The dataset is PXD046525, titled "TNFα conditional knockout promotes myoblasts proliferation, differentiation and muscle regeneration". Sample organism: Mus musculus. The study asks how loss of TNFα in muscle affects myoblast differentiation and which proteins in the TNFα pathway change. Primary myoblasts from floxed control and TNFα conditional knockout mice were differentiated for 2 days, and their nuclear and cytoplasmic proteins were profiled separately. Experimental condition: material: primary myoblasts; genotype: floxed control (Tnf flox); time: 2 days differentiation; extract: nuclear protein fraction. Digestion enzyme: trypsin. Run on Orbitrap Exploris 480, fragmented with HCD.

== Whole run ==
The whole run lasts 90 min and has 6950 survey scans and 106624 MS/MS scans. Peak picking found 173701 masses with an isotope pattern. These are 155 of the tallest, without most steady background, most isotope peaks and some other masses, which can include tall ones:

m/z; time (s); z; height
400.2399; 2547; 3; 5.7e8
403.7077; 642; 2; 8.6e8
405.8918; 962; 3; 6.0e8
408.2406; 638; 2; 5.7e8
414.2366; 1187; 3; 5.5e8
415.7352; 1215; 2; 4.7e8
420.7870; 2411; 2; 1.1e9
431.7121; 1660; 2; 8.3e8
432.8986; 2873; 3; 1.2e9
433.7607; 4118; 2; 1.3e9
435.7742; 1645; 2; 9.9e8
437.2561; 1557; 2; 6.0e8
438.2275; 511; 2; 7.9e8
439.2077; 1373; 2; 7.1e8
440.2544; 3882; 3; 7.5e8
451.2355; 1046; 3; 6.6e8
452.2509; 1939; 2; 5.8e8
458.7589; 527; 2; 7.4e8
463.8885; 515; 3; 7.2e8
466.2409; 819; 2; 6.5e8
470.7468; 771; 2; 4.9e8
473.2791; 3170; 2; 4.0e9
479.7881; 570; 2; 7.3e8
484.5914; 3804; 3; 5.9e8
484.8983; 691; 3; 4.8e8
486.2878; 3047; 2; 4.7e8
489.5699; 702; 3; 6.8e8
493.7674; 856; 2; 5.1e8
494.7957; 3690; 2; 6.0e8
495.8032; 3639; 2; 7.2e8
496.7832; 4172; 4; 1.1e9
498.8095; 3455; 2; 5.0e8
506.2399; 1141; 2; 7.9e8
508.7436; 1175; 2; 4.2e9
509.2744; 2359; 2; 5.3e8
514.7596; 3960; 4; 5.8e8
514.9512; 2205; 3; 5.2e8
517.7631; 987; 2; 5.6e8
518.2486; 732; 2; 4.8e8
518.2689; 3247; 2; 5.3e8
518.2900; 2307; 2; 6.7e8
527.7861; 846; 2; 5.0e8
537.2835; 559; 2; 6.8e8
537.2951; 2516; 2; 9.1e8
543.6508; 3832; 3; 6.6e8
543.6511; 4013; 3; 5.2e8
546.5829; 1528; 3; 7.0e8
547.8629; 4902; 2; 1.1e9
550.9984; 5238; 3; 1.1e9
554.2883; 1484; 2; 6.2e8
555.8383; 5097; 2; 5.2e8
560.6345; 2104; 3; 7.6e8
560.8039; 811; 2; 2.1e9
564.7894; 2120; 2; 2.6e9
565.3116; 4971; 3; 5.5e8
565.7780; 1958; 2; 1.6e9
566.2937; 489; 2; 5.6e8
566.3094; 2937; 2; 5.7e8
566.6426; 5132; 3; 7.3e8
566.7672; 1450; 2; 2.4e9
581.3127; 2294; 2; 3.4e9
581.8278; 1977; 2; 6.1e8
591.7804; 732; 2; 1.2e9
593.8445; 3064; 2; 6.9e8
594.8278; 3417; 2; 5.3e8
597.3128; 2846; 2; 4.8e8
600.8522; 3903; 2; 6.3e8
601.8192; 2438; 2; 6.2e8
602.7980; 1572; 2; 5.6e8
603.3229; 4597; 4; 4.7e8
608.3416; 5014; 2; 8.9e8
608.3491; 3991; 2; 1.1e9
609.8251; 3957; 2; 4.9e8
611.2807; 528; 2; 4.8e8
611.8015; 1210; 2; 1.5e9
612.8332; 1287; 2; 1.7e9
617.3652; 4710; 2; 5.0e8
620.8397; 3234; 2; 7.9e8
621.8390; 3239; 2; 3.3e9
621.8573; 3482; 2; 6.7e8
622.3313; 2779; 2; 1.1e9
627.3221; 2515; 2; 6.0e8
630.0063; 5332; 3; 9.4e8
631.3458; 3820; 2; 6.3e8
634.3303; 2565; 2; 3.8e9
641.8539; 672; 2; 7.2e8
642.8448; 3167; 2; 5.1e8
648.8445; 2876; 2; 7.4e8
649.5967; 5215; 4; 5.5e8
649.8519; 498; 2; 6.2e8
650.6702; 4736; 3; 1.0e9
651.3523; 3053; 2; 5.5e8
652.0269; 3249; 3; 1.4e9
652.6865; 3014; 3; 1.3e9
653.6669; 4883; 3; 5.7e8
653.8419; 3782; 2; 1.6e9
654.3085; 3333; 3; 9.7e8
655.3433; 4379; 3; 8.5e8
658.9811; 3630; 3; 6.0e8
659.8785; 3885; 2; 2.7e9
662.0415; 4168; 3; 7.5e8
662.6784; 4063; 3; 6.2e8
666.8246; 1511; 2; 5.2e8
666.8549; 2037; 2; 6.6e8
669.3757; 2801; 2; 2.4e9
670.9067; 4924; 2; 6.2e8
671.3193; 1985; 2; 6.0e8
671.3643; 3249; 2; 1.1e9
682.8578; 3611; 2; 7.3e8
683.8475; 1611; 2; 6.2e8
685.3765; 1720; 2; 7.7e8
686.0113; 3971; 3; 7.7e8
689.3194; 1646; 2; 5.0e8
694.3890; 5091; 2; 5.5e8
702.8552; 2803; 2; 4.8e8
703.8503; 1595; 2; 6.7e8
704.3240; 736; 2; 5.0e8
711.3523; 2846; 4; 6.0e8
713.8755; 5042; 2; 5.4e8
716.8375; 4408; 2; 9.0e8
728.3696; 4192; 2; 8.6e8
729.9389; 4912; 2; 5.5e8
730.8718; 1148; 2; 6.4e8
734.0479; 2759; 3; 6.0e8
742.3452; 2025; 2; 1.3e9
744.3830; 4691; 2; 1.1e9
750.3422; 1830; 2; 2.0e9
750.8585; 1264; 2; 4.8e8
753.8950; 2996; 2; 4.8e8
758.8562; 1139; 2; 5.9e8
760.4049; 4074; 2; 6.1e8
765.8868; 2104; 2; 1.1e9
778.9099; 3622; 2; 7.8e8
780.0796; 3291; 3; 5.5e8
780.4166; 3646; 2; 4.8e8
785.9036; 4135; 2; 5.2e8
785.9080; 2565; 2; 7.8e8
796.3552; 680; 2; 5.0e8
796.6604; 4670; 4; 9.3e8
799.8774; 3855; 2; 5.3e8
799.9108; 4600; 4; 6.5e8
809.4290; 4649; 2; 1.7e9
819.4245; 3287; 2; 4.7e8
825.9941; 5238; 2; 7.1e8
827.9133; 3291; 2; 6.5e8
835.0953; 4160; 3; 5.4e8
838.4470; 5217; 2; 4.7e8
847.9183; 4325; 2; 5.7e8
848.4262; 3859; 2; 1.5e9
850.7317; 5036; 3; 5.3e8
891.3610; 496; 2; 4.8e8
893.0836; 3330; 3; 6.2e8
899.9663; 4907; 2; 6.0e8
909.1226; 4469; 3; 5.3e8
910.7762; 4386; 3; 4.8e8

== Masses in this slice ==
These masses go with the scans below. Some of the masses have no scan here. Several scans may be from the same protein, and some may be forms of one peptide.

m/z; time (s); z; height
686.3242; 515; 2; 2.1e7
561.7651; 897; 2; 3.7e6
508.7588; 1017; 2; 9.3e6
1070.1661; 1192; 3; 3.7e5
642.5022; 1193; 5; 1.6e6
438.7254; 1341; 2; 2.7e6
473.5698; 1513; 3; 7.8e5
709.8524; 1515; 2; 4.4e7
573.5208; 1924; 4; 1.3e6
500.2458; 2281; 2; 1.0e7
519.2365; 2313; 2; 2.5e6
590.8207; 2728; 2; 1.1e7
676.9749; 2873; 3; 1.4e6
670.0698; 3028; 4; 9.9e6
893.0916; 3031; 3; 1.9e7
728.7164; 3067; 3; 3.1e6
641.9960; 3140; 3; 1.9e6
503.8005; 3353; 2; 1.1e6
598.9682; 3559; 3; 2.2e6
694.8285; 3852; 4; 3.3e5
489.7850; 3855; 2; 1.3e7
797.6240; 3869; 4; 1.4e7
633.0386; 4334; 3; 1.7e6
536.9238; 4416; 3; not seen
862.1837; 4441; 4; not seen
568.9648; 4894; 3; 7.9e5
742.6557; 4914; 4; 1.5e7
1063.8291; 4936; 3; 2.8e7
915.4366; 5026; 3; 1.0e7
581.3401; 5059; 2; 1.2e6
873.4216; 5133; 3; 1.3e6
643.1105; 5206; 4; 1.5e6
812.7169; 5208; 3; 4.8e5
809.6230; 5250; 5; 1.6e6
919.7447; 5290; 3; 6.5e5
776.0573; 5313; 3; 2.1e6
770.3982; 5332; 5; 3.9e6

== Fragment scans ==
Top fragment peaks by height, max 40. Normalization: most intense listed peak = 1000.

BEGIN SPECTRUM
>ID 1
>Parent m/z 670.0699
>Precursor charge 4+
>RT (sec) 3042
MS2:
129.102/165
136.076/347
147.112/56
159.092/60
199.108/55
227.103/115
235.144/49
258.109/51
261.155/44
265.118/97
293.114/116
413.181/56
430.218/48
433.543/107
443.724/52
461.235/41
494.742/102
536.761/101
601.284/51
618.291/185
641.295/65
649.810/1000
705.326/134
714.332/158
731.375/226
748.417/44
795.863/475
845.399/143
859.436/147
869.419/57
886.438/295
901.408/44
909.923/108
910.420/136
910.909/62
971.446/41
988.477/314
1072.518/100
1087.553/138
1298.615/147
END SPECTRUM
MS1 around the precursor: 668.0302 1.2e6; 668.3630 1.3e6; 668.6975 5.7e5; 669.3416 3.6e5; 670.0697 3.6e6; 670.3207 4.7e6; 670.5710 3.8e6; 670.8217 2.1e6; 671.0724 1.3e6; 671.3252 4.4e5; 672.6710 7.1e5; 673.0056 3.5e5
Candidate: KLSEC(cam)LQEVYEPEWPGRDEANK, very high, 99%
Interpreted peaks:
  649.810 y11++
  795.863 y13++
  136.076 imm. Y
  988.477 b8+
  886.438 y8+
  731.375 b6+
  618.291 b5+
  129.102 y1-H2O+
  714.332 y12++
  859.436 b7+
  1298.615 y11+
  845.399 y14++
  1087.553 b9+
  910.420 y15++ iso1
  705.326 y12-H2O++
  293.114 int(YE)
  227.103 int(EP)
  909.923 y15++
  433.543 y11+++
  494.742 b8++
  536.761 y9++
  1072.518 y9+
  265.118 int(YE-CO)
  641.295 y11-NH3++
  159.092 imm. W
  869.419 y8-NH3+
  413.181 int(PEW)
  147.112 y1+
  199.108 int(EP-CO)
  443.724 y8++
  258.109 int(QE)
  601.284 y10++
  430.218 b7++
  261.155 y2+
  901.408 y15-NH3++
  461.235 y4+
  971.446 b8-NH3+

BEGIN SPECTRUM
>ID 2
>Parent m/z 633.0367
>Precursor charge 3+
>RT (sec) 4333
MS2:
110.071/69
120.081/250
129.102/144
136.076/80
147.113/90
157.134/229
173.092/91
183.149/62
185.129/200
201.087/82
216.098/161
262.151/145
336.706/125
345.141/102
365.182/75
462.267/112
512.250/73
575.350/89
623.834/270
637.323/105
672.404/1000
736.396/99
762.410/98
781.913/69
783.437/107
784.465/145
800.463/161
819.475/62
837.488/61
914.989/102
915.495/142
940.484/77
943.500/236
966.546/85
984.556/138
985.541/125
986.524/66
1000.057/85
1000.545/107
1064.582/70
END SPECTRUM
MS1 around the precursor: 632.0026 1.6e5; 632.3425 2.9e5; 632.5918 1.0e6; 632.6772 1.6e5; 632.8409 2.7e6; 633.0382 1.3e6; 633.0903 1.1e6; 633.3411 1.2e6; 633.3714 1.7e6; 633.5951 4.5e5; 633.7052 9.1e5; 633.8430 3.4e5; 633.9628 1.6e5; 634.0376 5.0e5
Candidate: EALGQKPIFIQPLSSLR, high, 90%
Interpreted peaks:
  672.404 y6+
  120.081 imm. F
  157.134 int(AL-CO)
  185.129 int(AL)
  800.463 y7+
  984.556 b9+
  336.706 y6++
  462.267 y4+
  783.437 y7-NH3+
  173.092 a2+
  575.350 y5+
  966.546 b9-H2O+
  201.087 b2+
  819.475 b8-H2O+
  837.488 b8+

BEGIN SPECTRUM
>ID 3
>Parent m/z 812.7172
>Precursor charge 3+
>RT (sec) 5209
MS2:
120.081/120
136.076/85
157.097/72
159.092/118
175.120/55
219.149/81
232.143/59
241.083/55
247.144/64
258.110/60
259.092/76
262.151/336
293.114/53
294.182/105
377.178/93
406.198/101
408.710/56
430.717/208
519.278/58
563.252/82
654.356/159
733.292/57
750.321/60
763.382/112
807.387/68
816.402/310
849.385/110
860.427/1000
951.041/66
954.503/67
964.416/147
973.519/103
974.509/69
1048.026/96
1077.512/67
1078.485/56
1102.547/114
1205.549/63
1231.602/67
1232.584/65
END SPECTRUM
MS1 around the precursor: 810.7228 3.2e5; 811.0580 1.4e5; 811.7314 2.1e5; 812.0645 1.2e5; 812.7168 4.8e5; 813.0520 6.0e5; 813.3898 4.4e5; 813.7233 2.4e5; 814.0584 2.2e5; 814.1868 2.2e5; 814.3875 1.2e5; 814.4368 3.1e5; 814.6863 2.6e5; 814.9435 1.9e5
Candidate: VFEEMNVDLQEELPSLWN(deam)SR, very high, 99%
Interpreted peaks:
  860.427 y7+
  262.151 y2+
  430.717 y7++
  964.416 b8+
  120.081 imm. F
  159.092 imm. W
  1102.547 y9+
  763.382 y6+
  849.385 b7+
  973.519 y8+
  377.178 y3+
  563.252 y4+
  219.149 a2+
  259.092 int(EE)
  1077.512 b9+
  1231.602 y10+
  247.144 b2+
  1205.549 b10+
  750.321 b6+
  258.110 int(QE)
  733.292 b6-NH3+
  241.083 int(EE-H2O)
  175.120 y1+

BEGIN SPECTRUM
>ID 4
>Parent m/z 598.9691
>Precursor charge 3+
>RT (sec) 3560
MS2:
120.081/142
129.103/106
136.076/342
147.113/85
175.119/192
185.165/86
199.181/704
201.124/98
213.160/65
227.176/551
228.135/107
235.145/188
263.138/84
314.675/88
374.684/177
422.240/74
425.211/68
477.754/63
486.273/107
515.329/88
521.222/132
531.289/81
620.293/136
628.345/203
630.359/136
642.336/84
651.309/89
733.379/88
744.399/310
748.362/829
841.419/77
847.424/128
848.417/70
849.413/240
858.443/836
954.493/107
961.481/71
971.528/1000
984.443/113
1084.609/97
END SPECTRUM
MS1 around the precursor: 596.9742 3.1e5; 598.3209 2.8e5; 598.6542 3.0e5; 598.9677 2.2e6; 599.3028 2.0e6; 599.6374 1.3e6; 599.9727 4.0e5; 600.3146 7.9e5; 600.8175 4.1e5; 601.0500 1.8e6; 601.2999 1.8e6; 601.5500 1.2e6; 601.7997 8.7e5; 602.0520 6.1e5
Candidate: VYEEVLNVTPNDGFAK, very high, 99%
Interpreted peaks:
  748.362 y7+
  136.076 imm. Y
  849.413 y8+
  235.145 a2+
  374.684 y7++
  120.081 imm. F
  620.293 b5+
  521.222 b4+
  847.424 b7+
  129.103 y1-H2O+
  201.124 y2-NH3+
  651.309 y6+
  733.379 b6+
  147.113 y1+
  263.138 b2+
  422.240 y4+
  848.417 y15++
  425.211 y8++

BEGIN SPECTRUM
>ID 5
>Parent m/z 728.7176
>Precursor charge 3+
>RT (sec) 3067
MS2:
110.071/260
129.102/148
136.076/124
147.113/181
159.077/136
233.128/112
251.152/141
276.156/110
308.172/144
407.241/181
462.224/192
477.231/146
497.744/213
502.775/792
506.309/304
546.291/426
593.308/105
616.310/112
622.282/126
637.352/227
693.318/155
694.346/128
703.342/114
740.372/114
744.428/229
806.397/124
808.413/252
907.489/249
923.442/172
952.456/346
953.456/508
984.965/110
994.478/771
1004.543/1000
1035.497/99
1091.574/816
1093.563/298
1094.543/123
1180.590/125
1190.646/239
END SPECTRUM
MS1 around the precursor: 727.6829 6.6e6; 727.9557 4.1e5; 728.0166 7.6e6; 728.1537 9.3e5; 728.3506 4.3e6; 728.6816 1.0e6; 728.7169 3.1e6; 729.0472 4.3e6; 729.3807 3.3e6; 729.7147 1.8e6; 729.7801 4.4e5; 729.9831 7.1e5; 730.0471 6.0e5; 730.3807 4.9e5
Candidate: unidentified

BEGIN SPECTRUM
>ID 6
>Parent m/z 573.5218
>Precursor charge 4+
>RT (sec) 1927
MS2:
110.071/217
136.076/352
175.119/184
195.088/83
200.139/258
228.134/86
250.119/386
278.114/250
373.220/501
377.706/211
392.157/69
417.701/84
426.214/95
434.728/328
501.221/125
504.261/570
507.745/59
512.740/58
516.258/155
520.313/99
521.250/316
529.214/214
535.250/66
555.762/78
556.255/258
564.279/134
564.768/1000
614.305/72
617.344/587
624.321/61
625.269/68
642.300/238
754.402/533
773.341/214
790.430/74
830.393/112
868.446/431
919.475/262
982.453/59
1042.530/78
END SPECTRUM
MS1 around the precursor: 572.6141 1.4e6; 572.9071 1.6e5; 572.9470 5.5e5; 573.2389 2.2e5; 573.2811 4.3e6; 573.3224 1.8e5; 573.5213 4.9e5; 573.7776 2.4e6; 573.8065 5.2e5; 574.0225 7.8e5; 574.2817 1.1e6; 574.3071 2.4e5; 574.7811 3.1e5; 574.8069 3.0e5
Candidate: YSIMHPGTHVWPHTGPTNCR, low, 50%
Interpreted peaks:
  136.076 imm. Y
  110.071 imm. H
  773.341 y14-NH3++
  175.119 y1+
  830.393 y15++
  982.453 y9+
  512.740 b9++

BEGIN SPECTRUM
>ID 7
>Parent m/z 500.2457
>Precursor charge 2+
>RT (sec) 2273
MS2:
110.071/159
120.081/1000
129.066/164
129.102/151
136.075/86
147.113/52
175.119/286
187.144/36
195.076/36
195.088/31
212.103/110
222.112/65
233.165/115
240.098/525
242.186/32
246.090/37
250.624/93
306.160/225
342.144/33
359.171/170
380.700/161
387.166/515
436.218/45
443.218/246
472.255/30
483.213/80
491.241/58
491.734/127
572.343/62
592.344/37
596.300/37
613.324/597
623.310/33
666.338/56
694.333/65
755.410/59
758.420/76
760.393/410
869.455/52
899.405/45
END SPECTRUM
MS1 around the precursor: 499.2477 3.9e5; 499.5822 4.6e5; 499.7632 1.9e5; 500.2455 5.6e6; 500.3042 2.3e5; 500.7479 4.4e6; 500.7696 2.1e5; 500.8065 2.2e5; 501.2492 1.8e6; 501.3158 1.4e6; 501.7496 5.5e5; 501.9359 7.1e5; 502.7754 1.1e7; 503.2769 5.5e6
Candidate: (pyro)-QQFLGHMR, very high, 99%
Interpreted peaks:
  120.081 imm. F
  613.324 y5+
  240.098 b2+
  387.166 b3+
  760.393 y6+
  175.119 y1+
  443.218 y3+
  306.160 y2+
  359.171 a3+
  380.700 y6++
  110.071 imm. H
  491.734 precursor-NH3++
  212.103 a2+
  250.624 y4++
  483.213 y4-NH3+
  694.333 b6+
  491.241 precursor-H2O++
  666.338 a6+
  436.218 y7-NH3++
  596.300 y5-NH3+
  195.088 int(GH)

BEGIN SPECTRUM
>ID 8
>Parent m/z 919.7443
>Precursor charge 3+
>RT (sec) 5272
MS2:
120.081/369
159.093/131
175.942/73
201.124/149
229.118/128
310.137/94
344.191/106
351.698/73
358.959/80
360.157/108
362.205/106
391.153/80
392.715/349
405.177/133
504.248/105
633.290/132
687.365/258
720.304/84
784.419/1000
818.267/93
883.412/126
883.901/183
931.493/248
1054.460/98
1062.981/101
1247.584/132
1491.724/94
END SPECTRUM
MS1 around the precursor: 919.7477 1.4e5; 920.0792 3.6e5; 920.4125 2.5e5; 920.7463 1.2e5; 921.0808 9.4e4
Candidate: DLFGAEPFDPFNC(cam)GSGDFPPDIQSK, high, 90%
Interpreted peaks:
  784.419 y7+
  120.081 imm. F
  392.715 y7++
  687.365 y6+
  931.493 y8+
  201.124 a2+
  405.177 int(FGAE)
  633.290 b6+
  1247.584 y12+
  229.118 b2+
  883.412 y16++
  360.157 int(PFD)
  344.191 y6++
  362.205 y3+
  504.248 b5+
  1062.981 y19++
  1054.460 y19-NH3++

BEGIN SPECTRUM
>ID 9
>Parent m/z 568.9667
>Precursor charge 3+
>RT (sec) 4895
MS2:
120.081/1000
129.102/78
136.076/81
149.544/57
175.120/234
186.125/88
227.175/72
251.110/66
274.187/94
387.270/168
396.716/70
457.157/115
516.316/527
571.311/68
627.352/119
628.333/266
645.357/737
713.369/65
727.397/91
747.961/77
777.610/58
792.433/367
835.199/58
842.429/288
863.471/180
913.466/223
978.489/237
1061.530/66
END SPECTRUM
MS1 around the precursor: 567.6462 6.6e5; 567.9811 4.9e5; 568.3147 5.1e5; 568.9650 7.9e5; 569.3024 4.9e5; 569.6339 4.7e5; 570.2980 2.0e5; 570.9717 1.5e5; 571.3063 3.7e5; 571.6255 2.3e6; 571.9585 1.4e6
Candidate: GKIEEAVN(deam)AFEELVR, very high, 99%
Interpreted peaks:
  120.081 imm. F
  645.357 y5+
  516.316 y4+
  792.433 y6+
  842.429 b8+
  628.333 b6+
  978.489 y8+
  175.120 y1+
  913.466 b9+
  863.471 y7+
  387.270 y3+
  627.352 y5-H2O+
  274.187 y2+
  727.397 b7+
  186.125 b2+
  396.716 y6++

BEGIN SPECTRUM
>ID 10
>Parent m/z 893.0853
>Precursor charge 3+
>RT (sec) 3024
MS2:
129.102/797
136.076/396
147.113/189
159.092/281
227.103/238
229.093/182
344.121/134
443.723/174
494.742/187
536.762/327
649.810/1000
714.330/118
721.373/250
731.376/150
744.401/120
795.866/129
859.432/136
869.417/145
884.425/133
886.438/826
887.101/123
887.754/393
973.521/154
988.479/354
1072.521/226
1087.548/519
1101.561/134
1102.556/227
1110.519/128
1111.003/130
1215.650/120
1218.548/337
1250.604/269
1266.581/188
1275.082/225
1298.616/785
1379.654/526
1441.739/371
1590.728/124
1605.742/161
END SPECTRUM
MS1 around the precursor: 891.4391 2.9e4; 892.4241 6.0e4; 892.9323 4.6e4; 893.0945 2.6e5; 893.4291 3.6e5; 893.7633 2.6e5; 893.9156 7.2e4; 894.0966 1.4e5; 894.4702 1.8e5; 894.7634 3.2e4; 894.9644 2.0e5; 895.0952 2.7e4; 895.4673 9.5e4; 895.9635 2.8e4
The same neutral mass as scan 1, at another charge and at about the same time. Recurring here: scan 1's y8+, y8++, y9+, y9++, y11+, y11++, y12++ and y13++.
Candidate: KLSEC(cam)LQEVYEPEWPGRDEANK, high, 90%
Interpreted peaks:
  649.810 y11++
  886.438 y8+
  129.102 y1-H2O+
  1298.616 y11+
  1379.654 b11+
  1087.548 b9+
  136.076 imm. Y
  988.479 b8+
  1218.548 y20++
  536.762 y9++
  159.092 imm. W
  1250.604 b10+
  227.103 int(EP)
  1072.521 y9+
  1275.082 y21++
  147.113 y1+
  1266.581 y21-NH3++
  494.742 b8++
  443.723 y8++
  1605.742 b13+
  731.376 b6+
  869.417 y8-NH3+
  859.432 b7+
  795.866 y13++
  1110.519 y18++
  1590.728 y13+
  714.330 y12++

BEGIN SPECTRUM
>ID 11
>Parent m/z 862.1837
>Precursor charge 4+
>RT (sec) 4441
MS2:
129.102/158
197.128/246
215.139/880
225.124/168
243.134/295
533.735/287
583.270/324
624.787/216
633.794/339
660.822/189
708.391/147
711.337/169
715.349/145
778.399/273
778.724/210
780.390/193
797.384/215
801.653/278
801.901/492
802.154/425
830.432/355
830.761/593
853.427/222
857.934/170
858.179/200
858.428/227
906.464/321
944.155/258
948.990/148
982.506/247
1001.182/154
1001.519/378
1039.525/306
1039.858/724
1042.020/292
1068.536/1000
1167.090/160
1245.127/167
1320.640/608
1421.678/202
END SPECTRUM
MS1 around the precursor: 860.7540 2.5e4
Candidate: ELSN(deam)GNLEVGVHIADVSHFIRPGNALDQESAR, moderate, 65%; or ELSNGN(deam)LEVGVHIADVSHFIRPGNALDQESAR, very low, 10%
Interpreted peaks, assuming the first:
  1068.536 y30+++
  215.139 a2+
  1039.858 y29+++ iso1
  830.761 y23+++ iso1
  801.901 y30++++ iso1
  802.154 y30++++ iso2
  1001.519 y28+++ iso1
  830.432 y23+++
  906.464 y25+++
  1039.525 y29+++
  243.134 b2+
  1042.020 y19++
  801.653 y30++++
  778.399 y21+++
  944.155 y26+++
  858.428 precursor-NH3++++ iso2
  858.179 precursor-NH3++++ iso1
  857.934 precursor-NH3++++
  711.337 b7-H2O+
  225.124 b2-H2O+
  1245.127 y23++
  1167.090 y21++
  1001.182 y28+++
  948.990 y17++

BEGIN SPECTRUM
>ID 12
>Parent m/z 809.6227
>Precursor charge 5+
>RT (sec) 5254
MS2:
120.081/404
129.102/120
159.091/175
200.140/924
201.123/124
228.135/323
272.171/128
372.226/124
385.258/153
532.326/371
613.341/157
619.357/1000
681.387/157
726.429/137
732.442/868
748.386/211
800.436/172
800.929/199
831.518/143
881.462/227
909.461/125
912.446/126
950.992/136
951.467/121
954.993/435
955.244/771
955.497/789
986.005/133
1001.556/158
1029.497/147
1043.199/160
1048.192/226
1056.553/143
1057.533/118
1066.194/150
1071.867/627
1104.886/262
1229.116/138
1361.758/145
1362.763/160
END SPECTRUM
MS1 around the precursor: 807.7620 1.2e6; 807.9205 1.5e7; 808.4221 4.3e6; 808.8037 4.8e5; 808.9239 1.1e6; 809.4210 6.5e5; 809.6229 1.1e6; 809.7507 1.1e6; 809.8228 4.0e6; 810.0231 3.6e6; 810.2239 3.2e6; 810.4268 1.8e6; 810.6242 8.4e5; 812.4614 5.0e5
Candidate: NLGDVGEKETETEVLLLEHDVPHQPFSQAVLSFLPR, high, 90%
Interpreted peaks:
  619.357 y5+
  200.140 a2+
  732.442 y6+
  1071.867 b29+++
  120.081 imm. F
  532.326 y4+
  228.135 b2+
  1104.886 b30+++
  1048.192 b28+++
  1362.763 y12+ iso1
  681.387 y12++
  385.258 y3+
  1361.758 y12+
  831.518 y7+
  272.171 y2+
  201.123 int(LS)

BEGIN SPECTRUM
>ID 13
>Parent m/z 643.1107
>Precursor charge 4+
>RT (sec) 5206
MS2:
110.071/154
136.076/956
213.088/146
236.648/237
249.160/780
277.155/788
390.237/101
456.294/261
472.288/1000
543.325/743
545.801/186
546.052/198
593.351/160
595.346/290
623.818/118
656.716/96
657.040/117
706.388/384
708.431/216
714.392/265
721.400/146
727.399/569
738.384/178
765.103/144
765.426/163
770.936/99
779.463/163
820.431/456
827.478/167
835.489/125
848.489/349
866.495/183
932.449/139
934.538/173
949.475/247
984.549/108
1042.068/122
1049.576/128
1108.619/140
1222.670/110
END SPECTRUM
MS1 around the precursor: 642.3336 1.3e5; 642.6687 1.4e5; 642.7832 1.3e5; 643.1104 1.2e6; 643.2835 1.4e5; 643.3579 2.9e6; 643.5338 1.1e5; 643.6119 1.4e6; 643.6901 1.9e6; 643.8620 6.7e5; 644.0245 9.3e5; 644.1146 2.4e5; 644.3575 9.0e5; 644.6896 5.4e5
Candidate: YLLPDTNVLLHQIDVLEHPAIR, very high, 99%
Interpreted peaks:
  136.076 imm. Y
  277.155 b2+
  249.160 a2+
  727.399 y19+++
  714.392 y12++
  456.294 y4+
  546.052 y19++++ iso1
  545.801 y19++++
  934.538 y8+
  827.478 y14++
  593.351 y5+
  110.071 imm. H
  213.088 int(PD)
  765.103 y20+++
  1049.576 y9+
  835.489 y7+
  1042.068 y18++
  984.549 y17++
  390.237 b3+
  770.936 y13++
  656.716 y17+++

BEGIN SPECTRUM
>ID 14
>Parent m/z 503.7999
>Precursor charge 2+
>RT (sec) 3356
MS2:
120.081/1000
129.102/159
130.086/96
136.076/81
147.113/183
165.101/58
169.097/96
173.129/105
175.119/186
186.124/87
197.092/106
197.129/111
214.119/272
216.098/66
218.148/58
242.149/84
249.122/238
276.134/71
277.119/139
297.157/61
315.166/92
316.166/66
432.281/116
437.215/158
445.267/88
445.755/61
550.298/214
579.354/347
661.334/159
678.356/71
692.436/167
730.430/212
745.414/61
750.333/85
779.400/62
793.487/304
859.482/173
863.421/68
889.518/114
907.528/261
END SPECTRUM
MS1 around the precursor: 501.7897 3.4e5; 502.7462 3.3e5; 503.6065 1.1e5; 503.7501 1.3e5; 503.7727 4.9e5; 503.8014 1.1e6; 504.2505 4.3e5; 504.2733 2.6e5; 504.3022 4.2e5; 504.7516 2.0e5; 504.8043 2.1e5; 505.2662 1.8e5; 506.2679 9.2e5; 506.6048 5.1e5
Candidate: VNTLFTLAK, very high, 99%
Interpreted peaks:
  120.081 imm. F
  579.354 y5+
  793.487 y7+
  214.119 b2+
  907.528 y8+
  249.122 int(FT)
  147.113 y1+
  692.436 y6+
  129.102 y1-H2O+
  432.281 y4+
  889.518 y8-H2O+
  197.092 b2-NH3+
  130.086 y1-NH3+
  315.166 b3+
  445.267 y8-H2O++
  186.124 a2+
  216.098 int(NT)
  445.755 y8-NH3++
  297.157 b3-H2O+
  218.148 y2+

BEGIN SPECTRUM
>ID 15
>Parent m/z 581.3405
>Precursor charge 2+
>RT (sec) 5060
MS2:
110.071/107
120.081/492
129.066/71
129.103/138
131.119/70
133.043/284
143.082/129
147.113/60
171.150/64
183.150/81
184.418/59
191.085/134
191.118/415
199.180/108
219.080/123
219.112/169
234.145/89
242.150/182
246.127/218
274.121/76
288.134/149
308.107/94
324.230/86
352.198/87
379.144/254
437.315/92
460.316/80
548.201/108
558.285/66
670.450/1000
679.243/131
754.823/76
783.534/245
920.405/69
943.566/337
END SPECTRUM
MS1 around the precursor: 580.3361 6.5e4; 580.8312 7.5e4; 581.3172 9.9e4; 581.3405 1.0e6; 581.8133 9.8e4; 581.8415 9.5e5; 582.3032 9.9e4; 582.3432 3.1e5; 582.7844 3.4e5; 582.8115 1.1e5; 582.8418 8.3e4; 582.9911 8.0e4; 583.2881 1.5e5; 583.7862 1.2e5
Candidate: AFC(cam)IPLLLSK, very high, 99%
Interpreted peaks:
  670.450 y6+
  120.081 imm. F
  191.118 a2+
  943.566 y8+
  133.043 imm. C(cam)
  379.144 b3+
  783.534 y7+
  246.127 int(C(cam)I-CO)
  219.112 b2+
  129.103 y1-H2O+
  308.107 int(FC(cam))
  437.315 int(IPLL)
  234.145 y2+
  324.230 int(IPL)
  460.316 y4+
  274.121 int(C(cam)I)
  147.113 y1+

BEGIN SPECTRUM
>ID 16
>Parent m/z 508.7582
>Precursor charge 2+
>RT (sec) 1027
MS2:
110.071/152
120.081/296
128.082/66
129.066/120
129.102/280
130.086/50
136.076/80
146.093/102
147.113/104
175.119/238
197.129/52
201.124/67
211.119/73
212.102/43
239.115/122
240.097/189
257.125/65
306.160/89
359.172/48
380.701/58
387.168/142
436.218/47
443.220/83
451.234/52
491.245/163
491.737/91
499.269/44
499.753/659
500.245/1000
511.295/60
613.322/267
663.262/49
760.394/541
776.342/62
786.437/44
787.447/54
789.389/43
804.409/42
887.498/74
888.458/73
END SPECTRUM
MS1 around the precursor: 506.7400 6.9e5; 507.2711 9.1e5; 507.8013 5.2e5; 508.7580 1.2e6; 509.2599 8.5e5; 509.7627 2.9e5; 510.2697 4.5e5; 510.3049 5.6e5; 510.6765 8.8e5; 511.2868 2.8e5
Relative to scan 7, this peptide measures about 17.02 Da heavier. Recurring here: that scan's y1+, y2+, y3+, y5+, y6+ and y6++. Shifted by that mass: that scan's b2+ to 257.125.
Candidate: QQFLGHMR, very high, 99%
Interpreted peaks:
  500.245 y4+
  499.753 precursor-H2O++
  760.394 y6+
  120.081 imm. F
  613.322 y5+
  175.119 y1+
  240.097 b2-NH3+
  110.071 imm. H
  387.168 b3-NH3+
  239.115 b2-H2O+
  306.160 y2+
  443.220 y3+
  888.458 y7+
  257.125 b2+
  380.701 y6++
  436.218 y7-NH3++
  499.269 b4-H2O+

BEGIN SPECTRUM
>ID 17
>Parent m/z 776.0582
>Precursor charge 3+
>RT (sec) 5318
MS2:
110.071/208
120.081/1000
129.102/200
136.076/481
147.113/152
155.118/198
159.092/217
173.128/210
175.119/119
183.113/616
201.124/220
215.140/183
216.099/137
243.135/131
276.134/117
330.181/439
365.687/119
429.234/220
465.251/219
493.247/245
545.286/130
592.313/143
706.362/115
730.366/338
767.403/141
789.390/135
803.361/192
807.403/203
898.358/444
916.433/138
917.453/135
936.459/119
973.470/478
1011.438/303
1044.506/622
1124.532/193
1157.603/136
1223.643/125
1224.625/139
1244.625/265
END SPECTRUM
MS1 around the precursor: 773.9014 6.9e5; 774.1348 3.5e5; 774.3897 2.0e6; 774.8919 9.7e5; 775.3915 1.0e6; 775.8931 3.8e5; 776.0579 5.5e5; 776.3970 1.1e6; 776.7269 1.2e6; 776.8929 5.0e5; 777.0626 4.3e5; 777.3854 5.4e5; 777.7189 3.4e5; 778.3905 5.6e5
Candidate: (+26)-VGFYVNTFQSIAGLEENFHK, high, 90%
Interpreted peaks:
  120.081 imm. F
  1044.506 y9+
  183.113 b2+
  136.076 imm. Y
  973.470 y8+
  330.181 b3+
  1244.625 y11+
  493.247 b4+
  201.124 int(SI)
  465.251 a4+
  173.128 int(SI-CO)
  110.071 imm. H
  807.403 b7+
  129.102 y1-H2O+
  155.118 a2+
  803.361 y6+
  215.140 int(LE-CO)
  147.113 y1+
  592.313 b5+
  216.099 int(NT)
  1157.603 y10+
  917.453 y16++
  789.390 b7-H2O+
  243.135 int(LE)
  545.286 y4+
  936.459 b8-H2O+
  276.134 int(FQ)
  706.362 b6+

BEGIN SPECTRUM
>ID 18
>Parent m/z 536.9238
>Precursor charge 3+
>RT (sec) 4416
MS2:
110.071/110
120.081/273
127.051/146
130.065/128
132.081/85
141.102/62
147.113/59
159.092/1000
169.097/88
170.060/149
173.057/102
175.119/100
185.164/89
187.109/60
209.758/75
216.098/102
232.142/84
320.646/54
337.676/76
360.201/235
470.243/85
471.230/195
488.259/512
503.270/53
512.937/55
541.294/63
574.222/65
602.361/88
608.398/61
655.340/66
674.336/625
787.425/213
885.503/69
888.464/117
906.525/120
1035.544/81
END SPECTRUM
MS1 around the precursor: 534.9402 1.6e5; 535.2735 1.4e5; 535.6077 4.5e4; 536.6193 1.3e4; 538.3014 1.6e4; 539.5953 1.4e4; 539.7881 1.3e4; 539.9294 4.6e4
Candidate: GDWSQFTLWQQGR, very high, 99%
Interpreted peaks:
  159.092 imm. W
  674.336 y5+
  488.259 y4+
  120.081 imm. F
  360.201 y3+
  787.425 y6+
  471.230 y4-NH3+
  888.464 y7+
  173.057 b2+
  216.098 int(SQ)
  175.119 y1+
  232.142 y2+
  1035.544 y8+
  337.676 y5++
  574.222 b5+

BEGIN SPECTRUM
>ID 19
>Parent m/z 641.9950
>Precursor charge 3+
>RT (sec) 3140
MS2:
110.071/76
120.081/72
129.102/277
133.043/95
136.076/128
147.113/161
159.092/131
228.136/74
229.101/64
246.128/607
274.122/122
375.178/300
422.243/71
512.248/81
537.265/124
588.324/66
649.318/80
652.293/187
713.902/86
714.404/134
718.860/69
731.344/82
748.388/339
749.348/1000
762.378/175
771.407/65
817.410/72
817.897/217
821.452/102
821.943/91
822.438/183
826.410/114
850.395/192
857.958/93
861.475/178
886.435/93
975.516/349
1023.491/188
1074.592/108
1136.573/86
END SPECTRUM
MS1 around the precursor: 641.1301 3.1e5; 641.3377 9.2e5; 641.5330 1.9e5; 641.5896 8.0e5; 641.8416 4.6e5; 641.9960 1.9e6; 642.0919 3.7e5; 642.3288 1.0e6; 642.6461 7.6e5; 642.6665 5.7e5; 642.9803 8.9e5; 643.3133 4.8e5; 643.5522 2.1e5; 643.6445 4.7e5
Candidate: KVYEEVLNVTPN(deam)DGFAK, very high, 99%
Interpreted peaks:
  749.348 y7+
  975.516 b8+
  748.388 b6+
  375.178 y7++
  129.102 y1-H2O+
  850.395 y8+
  652.293 y6+
  861.475 b7+
  147.113 y1+
  136.076 imm. Y
  537.265 y5+
  1074.592 b9+
  731.344 y7-H2O+
  649.318 b5+
  228.136 int(LN)
  120.081 imm. F
  422.243 y4+
  588.324 b10++

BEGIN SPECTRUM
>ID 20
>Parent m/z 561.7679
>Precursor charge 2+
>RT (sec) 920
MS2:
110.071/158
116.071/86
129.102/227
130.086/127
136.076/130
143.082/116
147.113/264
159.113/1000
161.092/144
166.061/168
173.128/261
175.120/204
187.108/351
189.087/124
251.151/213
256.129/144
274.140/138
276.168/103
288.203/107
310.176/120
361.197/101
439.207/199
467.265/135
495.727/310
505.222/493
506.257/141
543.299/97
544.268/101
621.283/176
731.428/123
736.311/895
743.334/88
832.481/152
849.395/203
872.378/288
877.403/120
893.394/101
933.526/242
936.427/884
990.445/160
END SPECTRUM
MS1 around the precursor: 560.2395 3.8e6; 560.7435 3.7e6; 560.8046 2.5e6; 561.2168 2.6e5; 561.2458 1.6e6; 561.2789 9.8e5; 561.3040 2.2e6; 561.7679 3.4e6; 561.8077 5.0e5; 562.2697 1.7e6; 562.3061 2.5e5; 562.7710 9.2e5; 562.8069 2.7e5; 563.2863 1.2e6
Candidate: IHEN(deam)GYNFK, high, 85%; or IHENGYN(deam)FK, very low, 5%
Interpreted peaks, assuming the first:
  505.222 y8++
  872.378 y7+
  147.113 y1+
  129.102 y1-H2O+
  251.151 b2+
  110.071 imm. H
  136.076 imm. Y
  130.086 y1-NH3+
  743.334 y6+

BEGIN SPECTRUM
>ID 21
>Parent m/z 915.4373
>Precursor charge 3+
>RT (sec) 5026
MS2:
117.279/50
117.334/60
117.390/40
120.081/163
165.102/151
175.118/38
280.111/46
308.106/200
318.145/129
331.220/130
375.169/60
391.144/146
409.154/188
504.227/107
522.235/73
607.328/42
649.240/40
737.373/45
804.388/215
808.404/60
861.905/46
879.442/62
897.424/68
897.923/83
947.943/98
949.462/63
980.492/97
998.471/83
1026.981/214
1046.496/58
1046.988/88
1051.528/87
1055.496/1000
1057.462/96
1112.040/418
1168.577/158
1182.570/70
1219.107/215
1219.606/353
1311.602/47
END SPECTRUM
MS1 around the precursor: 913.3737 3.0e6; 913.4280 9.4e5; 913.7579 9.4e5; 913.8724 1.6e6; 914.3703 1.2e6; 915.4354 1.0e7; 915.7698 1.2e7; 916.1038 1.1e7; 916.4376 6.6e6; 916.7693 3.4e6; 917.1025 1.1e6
Candidate: FC(cam)TLLGGTTADAMC(cam)PILEFEADRR, very high, 99%
Interpreted peaks:
  1055.496 y19++
  1112.040 y20++
  1219.606 y22++ iso1
  804.388 y13++
  1219.107 y22++
  1026.981 y18++
  308.106 b2+
  409.154 b3+
  120.081 imm. F
  1168.577 y21++
  391.144 b3-H2O+
  331.220 y2+
  504.227 b4-H2O+
  947.943 y16++
  1046.988 y19-NH3++
  897.923 y15++ iso1
  998.471 y17++
  522.235 b4+
  897.424 y15++
  375.169 int(C(cam)TL)
  1046.496 y19-H2O++
  861.905 y14++
  280.111 a2+
  175.118 y1+

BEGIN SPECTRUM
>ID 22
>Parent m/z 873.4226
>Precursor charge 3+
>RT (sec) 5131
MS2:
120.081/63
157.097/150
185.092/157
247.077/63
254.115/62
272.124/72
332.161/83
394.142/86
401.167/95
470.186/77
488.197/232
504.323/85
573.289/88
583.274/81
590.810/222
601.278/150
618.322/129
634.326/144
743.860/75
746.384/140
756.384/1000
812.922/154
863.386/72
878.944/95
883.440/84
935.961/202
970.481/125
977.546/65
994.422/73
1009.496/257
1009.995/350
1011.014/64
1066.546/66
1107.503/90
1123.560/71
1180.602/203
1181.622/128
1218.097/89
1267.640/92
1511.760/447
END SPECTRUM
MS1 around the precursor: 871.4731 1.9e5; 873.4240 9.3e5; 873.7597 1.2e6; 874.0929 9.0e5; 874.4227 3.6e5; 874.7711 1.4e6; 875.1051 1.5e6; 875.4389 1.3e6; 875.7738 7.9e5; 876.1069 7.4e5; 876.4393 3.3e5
Candidate: SPSTDIFDMIPFSPISHQSPTSAR, very high, 99%
Interpreted peaks:
  756.384 y14++
  1511.760 y14+
  1009.995 y18++ iso1
  1009.496 y18++
  488.197 b5+
  590.810 y11++
  1180.602 y11+
  935.961 y17++
  185.092 b2+
  812.922 y15++
  601.278 b6+
  157.097 a2+
  634.326 y12++
  746.384 y7+
  618.322 y6+
  970.481 y9+
  401.167 int(PSTD)
  1267.640 y12+
  1107.503 b10+
  573.289 a6+
  394.142 int(FDM)
  883.440 y8+
  332.161 int(PFS)
  583.274 b6-H2O+
  470.186 b5-H2O+
  994.422 b9+
  272.124 b3+
  863.386 b8+
  1123.560 y20++
  1066.546 y10-NH3+
  247.077 int(DM)
  120.081 imm. F
  254.115 b3-H2O+

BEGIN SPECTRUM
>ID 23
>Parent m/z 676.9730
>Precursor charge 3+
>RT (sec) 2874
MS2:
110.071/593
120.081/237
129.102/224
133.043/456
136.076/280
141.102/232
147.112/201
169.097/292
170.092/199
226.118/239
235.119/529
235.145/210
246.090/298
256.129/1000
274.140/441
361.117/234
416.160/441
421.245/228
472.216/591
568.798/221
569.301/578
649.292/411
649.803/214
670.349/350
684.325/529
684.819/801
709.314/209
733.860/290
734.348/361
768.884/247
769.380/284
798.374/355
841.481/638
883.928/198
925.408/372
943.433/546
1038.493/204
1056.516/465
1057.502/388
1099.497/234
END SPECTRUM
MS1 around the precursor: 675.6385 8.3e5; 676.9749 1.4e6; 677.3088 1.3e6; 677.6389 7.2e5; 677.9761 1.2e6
Candidate: HPHDIIDDINS(-h2o)GAVEC(cam)PAS, very low, 35%
Interpreted peaks:
  256.129 y3-H2O+
  110.071 imm. H
  472.216 b8++
  943.433 b8+
  235.119 b2+
  684.325 b13++
  1056.516 b9+
  133.043 imm. C(cam)
  274.140 y3+
  416.160 y4-H2O+
  925.408 b8-H2O+
  798.374 b15++
  169.097 int(PA)
  733.860 b14++
  141.102 int(PA-CO)
  1038.493 b9-H2O+

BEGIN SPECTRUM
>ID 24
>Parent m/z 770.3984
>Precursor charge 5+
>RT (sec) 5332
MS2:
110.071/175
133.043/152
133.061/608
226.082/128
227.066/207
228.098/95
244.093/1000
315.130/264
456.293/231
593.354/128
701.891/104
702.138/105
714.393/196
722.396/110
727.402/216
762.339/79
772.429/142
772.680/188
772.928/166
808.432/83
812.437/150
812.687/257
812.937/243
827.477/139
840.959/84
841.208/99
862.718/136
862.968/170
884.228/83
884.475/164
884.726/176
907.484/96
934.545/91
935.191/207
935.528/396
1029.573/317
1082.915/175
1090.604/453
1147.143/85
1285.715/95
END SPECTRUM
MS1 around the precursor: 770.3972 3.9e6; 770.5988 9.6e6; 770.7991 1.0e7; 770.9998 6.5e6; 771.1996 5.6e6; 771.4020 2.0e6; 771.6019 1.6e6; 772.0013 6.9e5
Compared with scan 13, the neutral mass is about 1278.54 Da heavier. The peaks in common include that scan's y4+, y5+, y8+, y12++, y14++ and y19+++. Shifted by that mass, divided by the ion's charge: that scan's y17+++ to 1082.915 (y27+++ here).
Candidate: DQASSLC(cam)PWPHYLLPDTNVLLHQIDVLEHPAIR, high, 90%
Interpreted peaks:
  244.093 b2+
  1090.604 y19++
  935.528 y24+++ iso1
  1029.573 y26+++
  315.130 b3+
  456.293 y4+
  727.402 y19+++
  935.191 y24+++
  227.066 b2-NH3+
  714.393 y12++
  110.071 imm. H
  1082.915 y27+++
  133.043 imm. C(cam)
  827.477 y14++
  226.082 b2-H2O+
  593.354 y5+
  722.396 y6+
  934.545 y8+
  1147.143 y20++

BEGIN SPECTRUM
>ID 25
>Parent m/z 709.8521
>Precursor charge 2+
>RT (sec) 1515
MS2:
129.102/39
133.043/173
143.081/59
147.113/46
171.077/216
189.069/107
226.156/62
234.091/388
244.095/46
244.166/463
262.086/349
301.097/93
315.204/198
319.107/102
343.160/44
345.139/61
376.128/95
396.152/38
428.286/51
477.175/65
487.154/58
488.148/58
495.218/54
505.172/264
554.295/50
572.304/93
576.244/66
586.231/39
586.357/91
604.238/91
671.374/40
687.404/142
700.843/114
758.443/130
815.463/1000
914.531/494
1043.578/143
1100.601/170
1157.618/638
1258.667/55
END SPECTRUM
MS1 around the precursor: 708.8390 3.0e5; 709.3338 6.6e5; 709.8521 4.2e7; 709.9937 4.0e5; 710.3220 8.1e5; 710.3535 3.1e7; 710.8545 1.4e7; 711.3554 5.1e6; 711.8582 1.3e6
Candidate: C(cam)TGGEVGATSALAPK, very high, 99%
Interpreted peaks:
  815.463 y9+
  1157.618 y13+
  914.531 y10+
  244.166 y2+
  234.091 a2+
  262.086 b2+
  505.172 b5+
  315.204 y3+
  133.043 a1+
  1100.601 y12+
  1043.578 y11+
  687.404 y7+
  758.443 y8+
  700.843 precursor-H2O++
  319.107 b3+
  376.128 b4+
  301.097 b3-H2O+
  604.238 b6+
  586.357 y6+
  576.244 a6+
  477.175 a5+
  226.156 y2-H2O+
  345.139 int(TGGE)
  1258.667 y14+
  428.286 y4+
  147.113 y1+
  244.095 int(GGE)
  343.160 int(GGEV)
  129.102 y1-H2O+
  586.231 b6-H2O+

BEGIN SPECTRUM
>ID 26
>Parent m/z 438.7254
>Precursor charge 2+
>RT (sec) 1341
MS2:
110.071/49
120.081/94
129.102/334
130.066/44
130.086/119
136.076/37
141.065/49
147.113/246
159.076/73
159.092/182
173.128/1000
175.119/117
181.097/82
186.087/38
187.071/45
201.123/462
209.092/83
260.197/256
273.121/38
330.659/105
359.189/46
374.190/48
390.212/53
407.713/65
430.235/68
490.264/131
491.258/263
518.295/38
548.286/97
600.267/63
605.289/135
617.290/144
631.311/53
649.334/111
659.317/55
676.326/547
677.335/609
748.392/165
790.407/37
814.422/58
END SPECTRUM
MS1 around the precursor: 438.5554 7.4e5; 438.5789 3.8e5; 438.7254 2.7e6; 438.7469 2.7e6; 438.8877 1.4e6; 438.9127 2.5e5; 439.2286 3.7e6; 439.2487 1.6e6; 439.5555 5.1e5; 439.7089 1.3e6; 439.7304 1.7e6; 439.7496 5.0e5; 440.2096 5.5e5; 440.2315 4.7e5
Candidate: SLADSLDR, very high, 98%
Interpreted peaks:
  173.128 a2+
  676.326 y6+
  201.123 b2+
  605.289 y5+
  490.264 y4+
  175.119 y1+
  273.121 y2-NH3+

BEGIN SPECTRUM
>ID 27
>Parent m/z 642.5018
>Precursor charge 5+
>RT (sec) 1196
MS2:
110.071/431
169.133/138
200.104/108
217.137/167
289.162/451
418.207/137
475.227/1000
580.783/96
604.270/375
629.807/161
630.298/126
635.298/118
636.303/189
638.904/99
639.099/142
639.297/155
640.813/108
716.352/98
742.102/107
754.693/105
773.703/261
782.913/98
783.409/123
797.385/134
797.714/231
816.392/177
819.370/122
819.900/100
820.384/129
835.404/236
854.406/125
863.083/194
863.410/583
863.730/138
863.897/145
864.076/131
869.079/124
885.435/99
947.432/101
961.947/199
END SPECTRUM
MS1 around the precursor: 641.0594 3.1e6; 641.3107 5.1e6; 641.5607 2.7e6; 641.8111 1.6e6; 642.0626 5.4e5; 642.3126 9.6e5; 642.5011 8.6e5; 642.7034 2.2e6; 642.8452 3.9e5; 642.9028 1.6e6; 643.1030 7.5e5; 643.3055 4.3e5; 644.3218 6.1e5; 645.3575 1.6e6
Candidate: LMHSHAGVGMAGHPGLSQHLQDGAGGTEGEGGR, high, 90%
Interpreted peaks:
  475.227 y5+
  289.162 y3+
  110.071 imm. H
  604.270 y6+
  773.703 b23+++
  835.404 b26+++
  797.714 b24+++ iso1
  961.947 y20++
  816.392 b25+++
  217.137 a2+
  639.297 precursor-NH3^5 iso1
  639.099 precursor-NH3^5
  418.207 y4+
  797.385 b24+++
  869.079 b27+++
  819.370 y9+
  754.693 b22+++
  947.432 y11+
  638.904 precursor-H2O^5
  716.352 b21+++

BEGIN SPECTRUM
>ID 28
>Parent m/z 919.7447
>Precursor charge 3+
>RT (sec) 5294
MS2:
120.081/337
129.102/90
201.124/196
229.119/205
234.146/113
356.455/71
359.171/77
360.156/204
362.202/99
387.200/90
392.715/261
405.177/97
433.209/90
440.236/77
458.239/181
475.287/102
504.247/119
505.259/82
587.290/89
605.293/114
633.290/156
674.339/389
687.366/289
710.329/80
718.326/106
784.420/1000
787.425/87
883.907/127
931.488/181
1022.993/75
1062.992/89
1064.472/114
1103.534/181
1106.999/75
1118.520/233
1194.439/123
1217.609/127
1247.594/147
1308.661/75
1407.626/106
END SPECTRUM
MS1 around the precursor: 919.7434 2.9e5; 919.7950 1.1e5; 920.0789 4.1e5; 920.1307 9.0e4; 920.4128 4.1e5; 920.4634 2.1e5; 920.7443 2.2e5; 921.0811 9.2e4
The same precursor as scan 8 and at about the same time. The peaks in common include scan 8's b5+, b6+, y3+, y6+, y7+, y7++, y8+ and y12+.
Candidate: DLFGAEPFDPFNC(cam)GSGDFPPDIQSK, very high, 99%
Interpreted peaks:
  784.420 y7+
  120.081 imm. F
  687.366 y6+
  392.715 y7++
  229.119 b2+
  360.156 int(PFD)
  201.124 a2+
  931.488 y8+
  1103.534 y10+
  633.290 b6+
  1247.594 y12+
  504.247 b5+
  605.293 a6+
  234.146 y2+
  1407.626 y13+
  718.326 int(PFDPFN)
  475.287 y4+
  362.202 y3+
  405.177 int(FGAE)
  129.102 y1-H2O+
  433.209 b4+
  359.171 int(PFN)
Probable second peptide in the scan: SIWAFGPDATGPNILVDDTLPSEVDK [z=3] - b4+ 458.239, y6+ 674.339, y7+ 787.425, y10+ 1118.520

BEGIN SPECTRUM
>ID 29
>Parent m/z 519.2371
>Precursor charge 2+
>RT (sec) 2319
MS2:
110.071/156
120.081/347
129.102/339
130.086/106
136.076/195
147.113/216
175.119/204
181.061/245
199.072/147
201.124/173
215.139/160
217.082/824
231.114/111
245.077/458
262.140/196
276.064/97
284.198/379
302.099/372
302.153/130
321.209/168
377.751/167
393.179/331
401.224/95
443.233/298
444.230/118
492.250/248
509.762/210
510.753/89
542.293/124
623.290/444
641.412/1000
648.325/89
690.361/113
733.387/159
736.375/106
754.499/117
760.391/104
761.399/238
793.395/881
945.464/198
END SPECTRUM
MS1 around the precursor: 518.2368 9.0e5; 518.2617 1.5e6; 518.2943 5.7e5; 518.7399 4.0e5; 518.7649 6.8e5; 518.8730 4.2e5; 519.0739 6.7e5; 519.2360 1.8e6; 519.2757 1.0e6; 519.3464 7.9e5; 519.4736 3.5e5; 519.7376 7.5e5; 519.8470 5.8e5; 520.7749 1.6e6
Candidate: DEGLMVMDK, very high, 99%
Interpreted peaks:
  793.395 y7+
  217.082 a2+
  245.077 b2+
  623.290 y5+
  302.099 b3+
  129.102 y1-H2O+
  393.179 y3+
  492.250 y4+
  147.113 y1+
  262.140 y2+
  302.153 int(GLM)
  736.375 y6+
  130.086 y1-NH3+
  401.224 int(GLMV)

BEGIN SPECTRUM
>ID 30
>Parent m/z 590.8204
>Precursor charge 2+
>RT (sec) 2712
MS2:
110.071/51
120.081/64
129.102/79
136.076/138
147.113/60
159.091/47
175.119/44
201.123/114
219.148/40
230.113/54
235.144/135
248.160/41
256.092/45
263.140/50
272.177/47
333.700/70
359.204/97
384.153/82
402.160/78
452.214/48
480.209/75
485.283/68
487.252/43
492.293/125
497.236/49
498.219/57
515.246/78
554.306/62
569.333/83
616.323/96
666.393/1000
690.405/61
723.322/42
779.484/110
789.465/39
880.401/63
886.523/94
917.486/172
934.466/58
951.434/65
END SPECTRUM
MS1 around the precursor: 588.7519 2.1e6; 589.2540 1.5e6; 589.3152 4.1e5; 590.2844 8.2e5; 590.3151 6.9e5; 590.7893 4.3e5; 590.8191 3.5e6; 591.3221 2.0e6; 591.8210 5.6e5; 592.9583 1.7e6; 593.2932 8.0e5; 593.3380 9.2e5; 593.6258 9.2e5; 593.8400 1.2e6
Candidate: N(deam)GTQLPPIPSR, high, 95%
Interpreted peaks:
  666.393 y6+
  779.484 y7+
  359.204 y3+
  384.153 b4-H2O+
  515.246 b5+
  402.160 b4+
  333.700 y6++
  498.219 b5-NH3+
  230.113 int(TQ)
  497.236 b5-H2O+
  256.092 b3-H2O+
  175.119 y1+
  487.252 a5+

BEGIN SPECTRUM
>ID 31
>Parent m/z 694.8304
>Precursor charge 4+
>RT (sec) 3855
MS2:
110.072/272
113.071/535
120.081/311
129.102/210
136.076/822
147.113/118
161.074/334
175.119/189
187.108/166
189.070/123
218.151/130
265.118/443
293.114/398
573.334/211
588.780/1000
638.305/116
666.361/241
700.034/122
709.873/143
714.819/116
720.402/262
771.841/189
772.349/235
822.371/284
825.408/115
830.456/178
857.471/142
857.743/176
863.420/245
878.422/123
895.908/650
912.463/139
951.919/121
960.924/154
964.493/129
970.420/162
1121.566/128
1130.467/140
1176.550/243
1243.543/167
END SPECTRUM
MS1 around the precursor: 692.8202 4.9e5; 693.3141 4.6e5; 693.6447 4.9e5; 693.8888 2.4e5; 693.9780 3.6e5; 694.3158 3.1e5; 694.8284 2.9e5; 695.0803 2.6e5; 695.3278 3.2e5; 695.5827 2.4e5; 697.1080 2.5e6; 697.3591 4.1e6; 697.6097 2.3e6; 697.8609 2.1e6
Candidate: GMDNDFHHYGLASPIYTHFTSPIR, high, 90%
Interpreted peaks:
  136.076 imm. Y
  161.074 a2+
  120.081 imm. F
  110.072 imm. H
  720.402 y6+
  863.420 y22+++
  666.361 y11++
  573.334 y5+
  175.119 y1+
  830.456 y15++
  709.873 y12++
  857.471 y7+
  1121.566 y9+
  189.070 b2+
  951.919 b17-NH3++

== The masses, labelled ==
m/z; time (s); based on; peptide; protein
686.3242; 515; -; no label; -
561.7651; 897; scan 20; IHEN(deam)GYNFK (site uncertain); Nek7 (or a close relative)
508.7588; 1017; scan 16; QQFLGHMR; Asph
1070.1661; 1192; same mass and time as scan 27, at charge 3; LMHSHAGVGMAGHPGLSQHLQDGAGGTEGEGGR; Pbx1
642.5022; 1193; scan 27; LMHSHAGVGMAGHPGLSQHLQDGAGGTEGEGGR; Pbx1
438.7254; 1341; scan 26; SLADSLDR; Dis3
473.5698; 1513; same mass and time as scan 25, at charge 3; C(cam)TGGEVGATSALAPK; Rpl12
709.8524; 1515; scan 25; C(cam)TGGEVGATSALAPK; Rpl12
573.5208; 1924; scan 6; YSIMHPGTHVWPHTGPTNCR (uncertain); Asph, if the peptide is right
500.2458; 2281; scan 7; (pyro)-QQFLGHMR; Asph
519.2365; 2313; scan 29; DEGLMVMDK; Asph
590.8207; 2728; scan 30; N(deam)GTQLPPIPSR; Gulp1
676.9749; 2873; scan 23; HPHDIIDDINS(-h2o)GAVEC(cam)PAS (only a guess); Rpl12, if the peptide is right
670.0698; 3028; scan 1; KLSEC(cam)LQEVYEPEWPGRDEANK; Bin1
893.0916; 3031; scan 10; KLSEC(cam)LQEVYEPEWPGRDEANK; Bin1
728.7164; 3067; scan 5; no label; -
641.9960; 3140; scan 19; KVYEEVLNVTPN(deam)DGFAK; Asph
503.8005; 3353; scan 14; VNTLFTLAK; Ift122
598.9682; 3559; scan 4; VYEEVLNVTPNDGFAK; Asph
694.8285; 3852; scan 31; GMDNDFHHYGLASPIYTHFTSPIR; Dis3
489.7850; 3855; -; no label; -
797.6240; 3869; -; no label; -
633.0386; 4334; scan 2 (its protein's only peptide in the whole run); EALGQKPIFIQPLSSLR; Ttn (rests on one peptide)
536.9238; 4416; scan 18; GDWSQFTLWQQGR; Asph
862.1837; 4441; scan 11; ELSN(deam)GNLEVGVHIADVSHFIRPGNALDQESAR (uncertain); Dis3, if the peptide is right
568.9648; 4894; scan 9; GKIEEAVN(deam)AFEELVR; Asph
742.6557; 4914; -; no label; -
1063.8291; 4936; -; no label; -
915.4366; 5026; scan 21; FC(cam)TLLGGTTADAMC(cam)PILEFEADRR; Atp6v0d1
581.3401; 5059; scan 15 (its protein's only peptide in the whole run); AFC(cam)IPLLLSK; Zfp729b (rests on one peptide)
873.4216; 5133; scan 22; SPSTDIFDMIPFSPISHQSPTSAR; Gulp1
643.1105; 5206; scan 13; YLLPDTNVLLHQIDVLEHPAIR; Dis3
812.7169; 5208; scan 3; VFEEMNVDLQEELPSLWN(deam)SR; Bin1
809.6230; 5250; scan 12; NLGDVGEKETETEVLLLEHDVPHQPFSQAVLSFLPR; Dis3
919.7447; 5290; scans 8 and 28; DLFGAEPFDPFNC(cam)GSGDFPPDIQSK; Gulp1
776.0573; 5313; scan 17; (+26)-VGFYVNTFQSIAGLEENFHK; Bin1
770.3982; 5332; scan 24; DQASSLC(cam)PWPHYLLPDTNVLLHQIDVLEHPAIR; Dis3

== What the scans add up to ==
- Scans 1, 3, 10 and 17: 3 peptides of Myc box-dependent-interacting protein 1 (Bin1, O08539). These scans cover residues 81-102 and 215-254 of its 588 residues.
- Scans 4, 7, 9, 16, 18, 19 and 29: 6 peptides of Aspartyl/asparaginyl beta-hydroxylase (Asph, Q8BSY0). These scans cover residues 338-352, 413-420, 458-474, 582-590 and 606-618 of its 741 residues. Scan 6 may belong here too.
- Scans 8, 22, 28 and 30: 3 peptides of PTB domain-containing engulfment adapter protein 1 (Gulp1, Q8K2A1). These scans cover residues 211-245 and 252-276 of its 304 residues.
- Scans 12, 13, 24, 26 and 31: 5 peptides of Exosome complex exonuclease RRP44 (Dis3, Q9CSH3). These scans cover residues 54-86, 419-454, 720-727 and 757-780 of its 958 residues. Scan 11 may belong here too.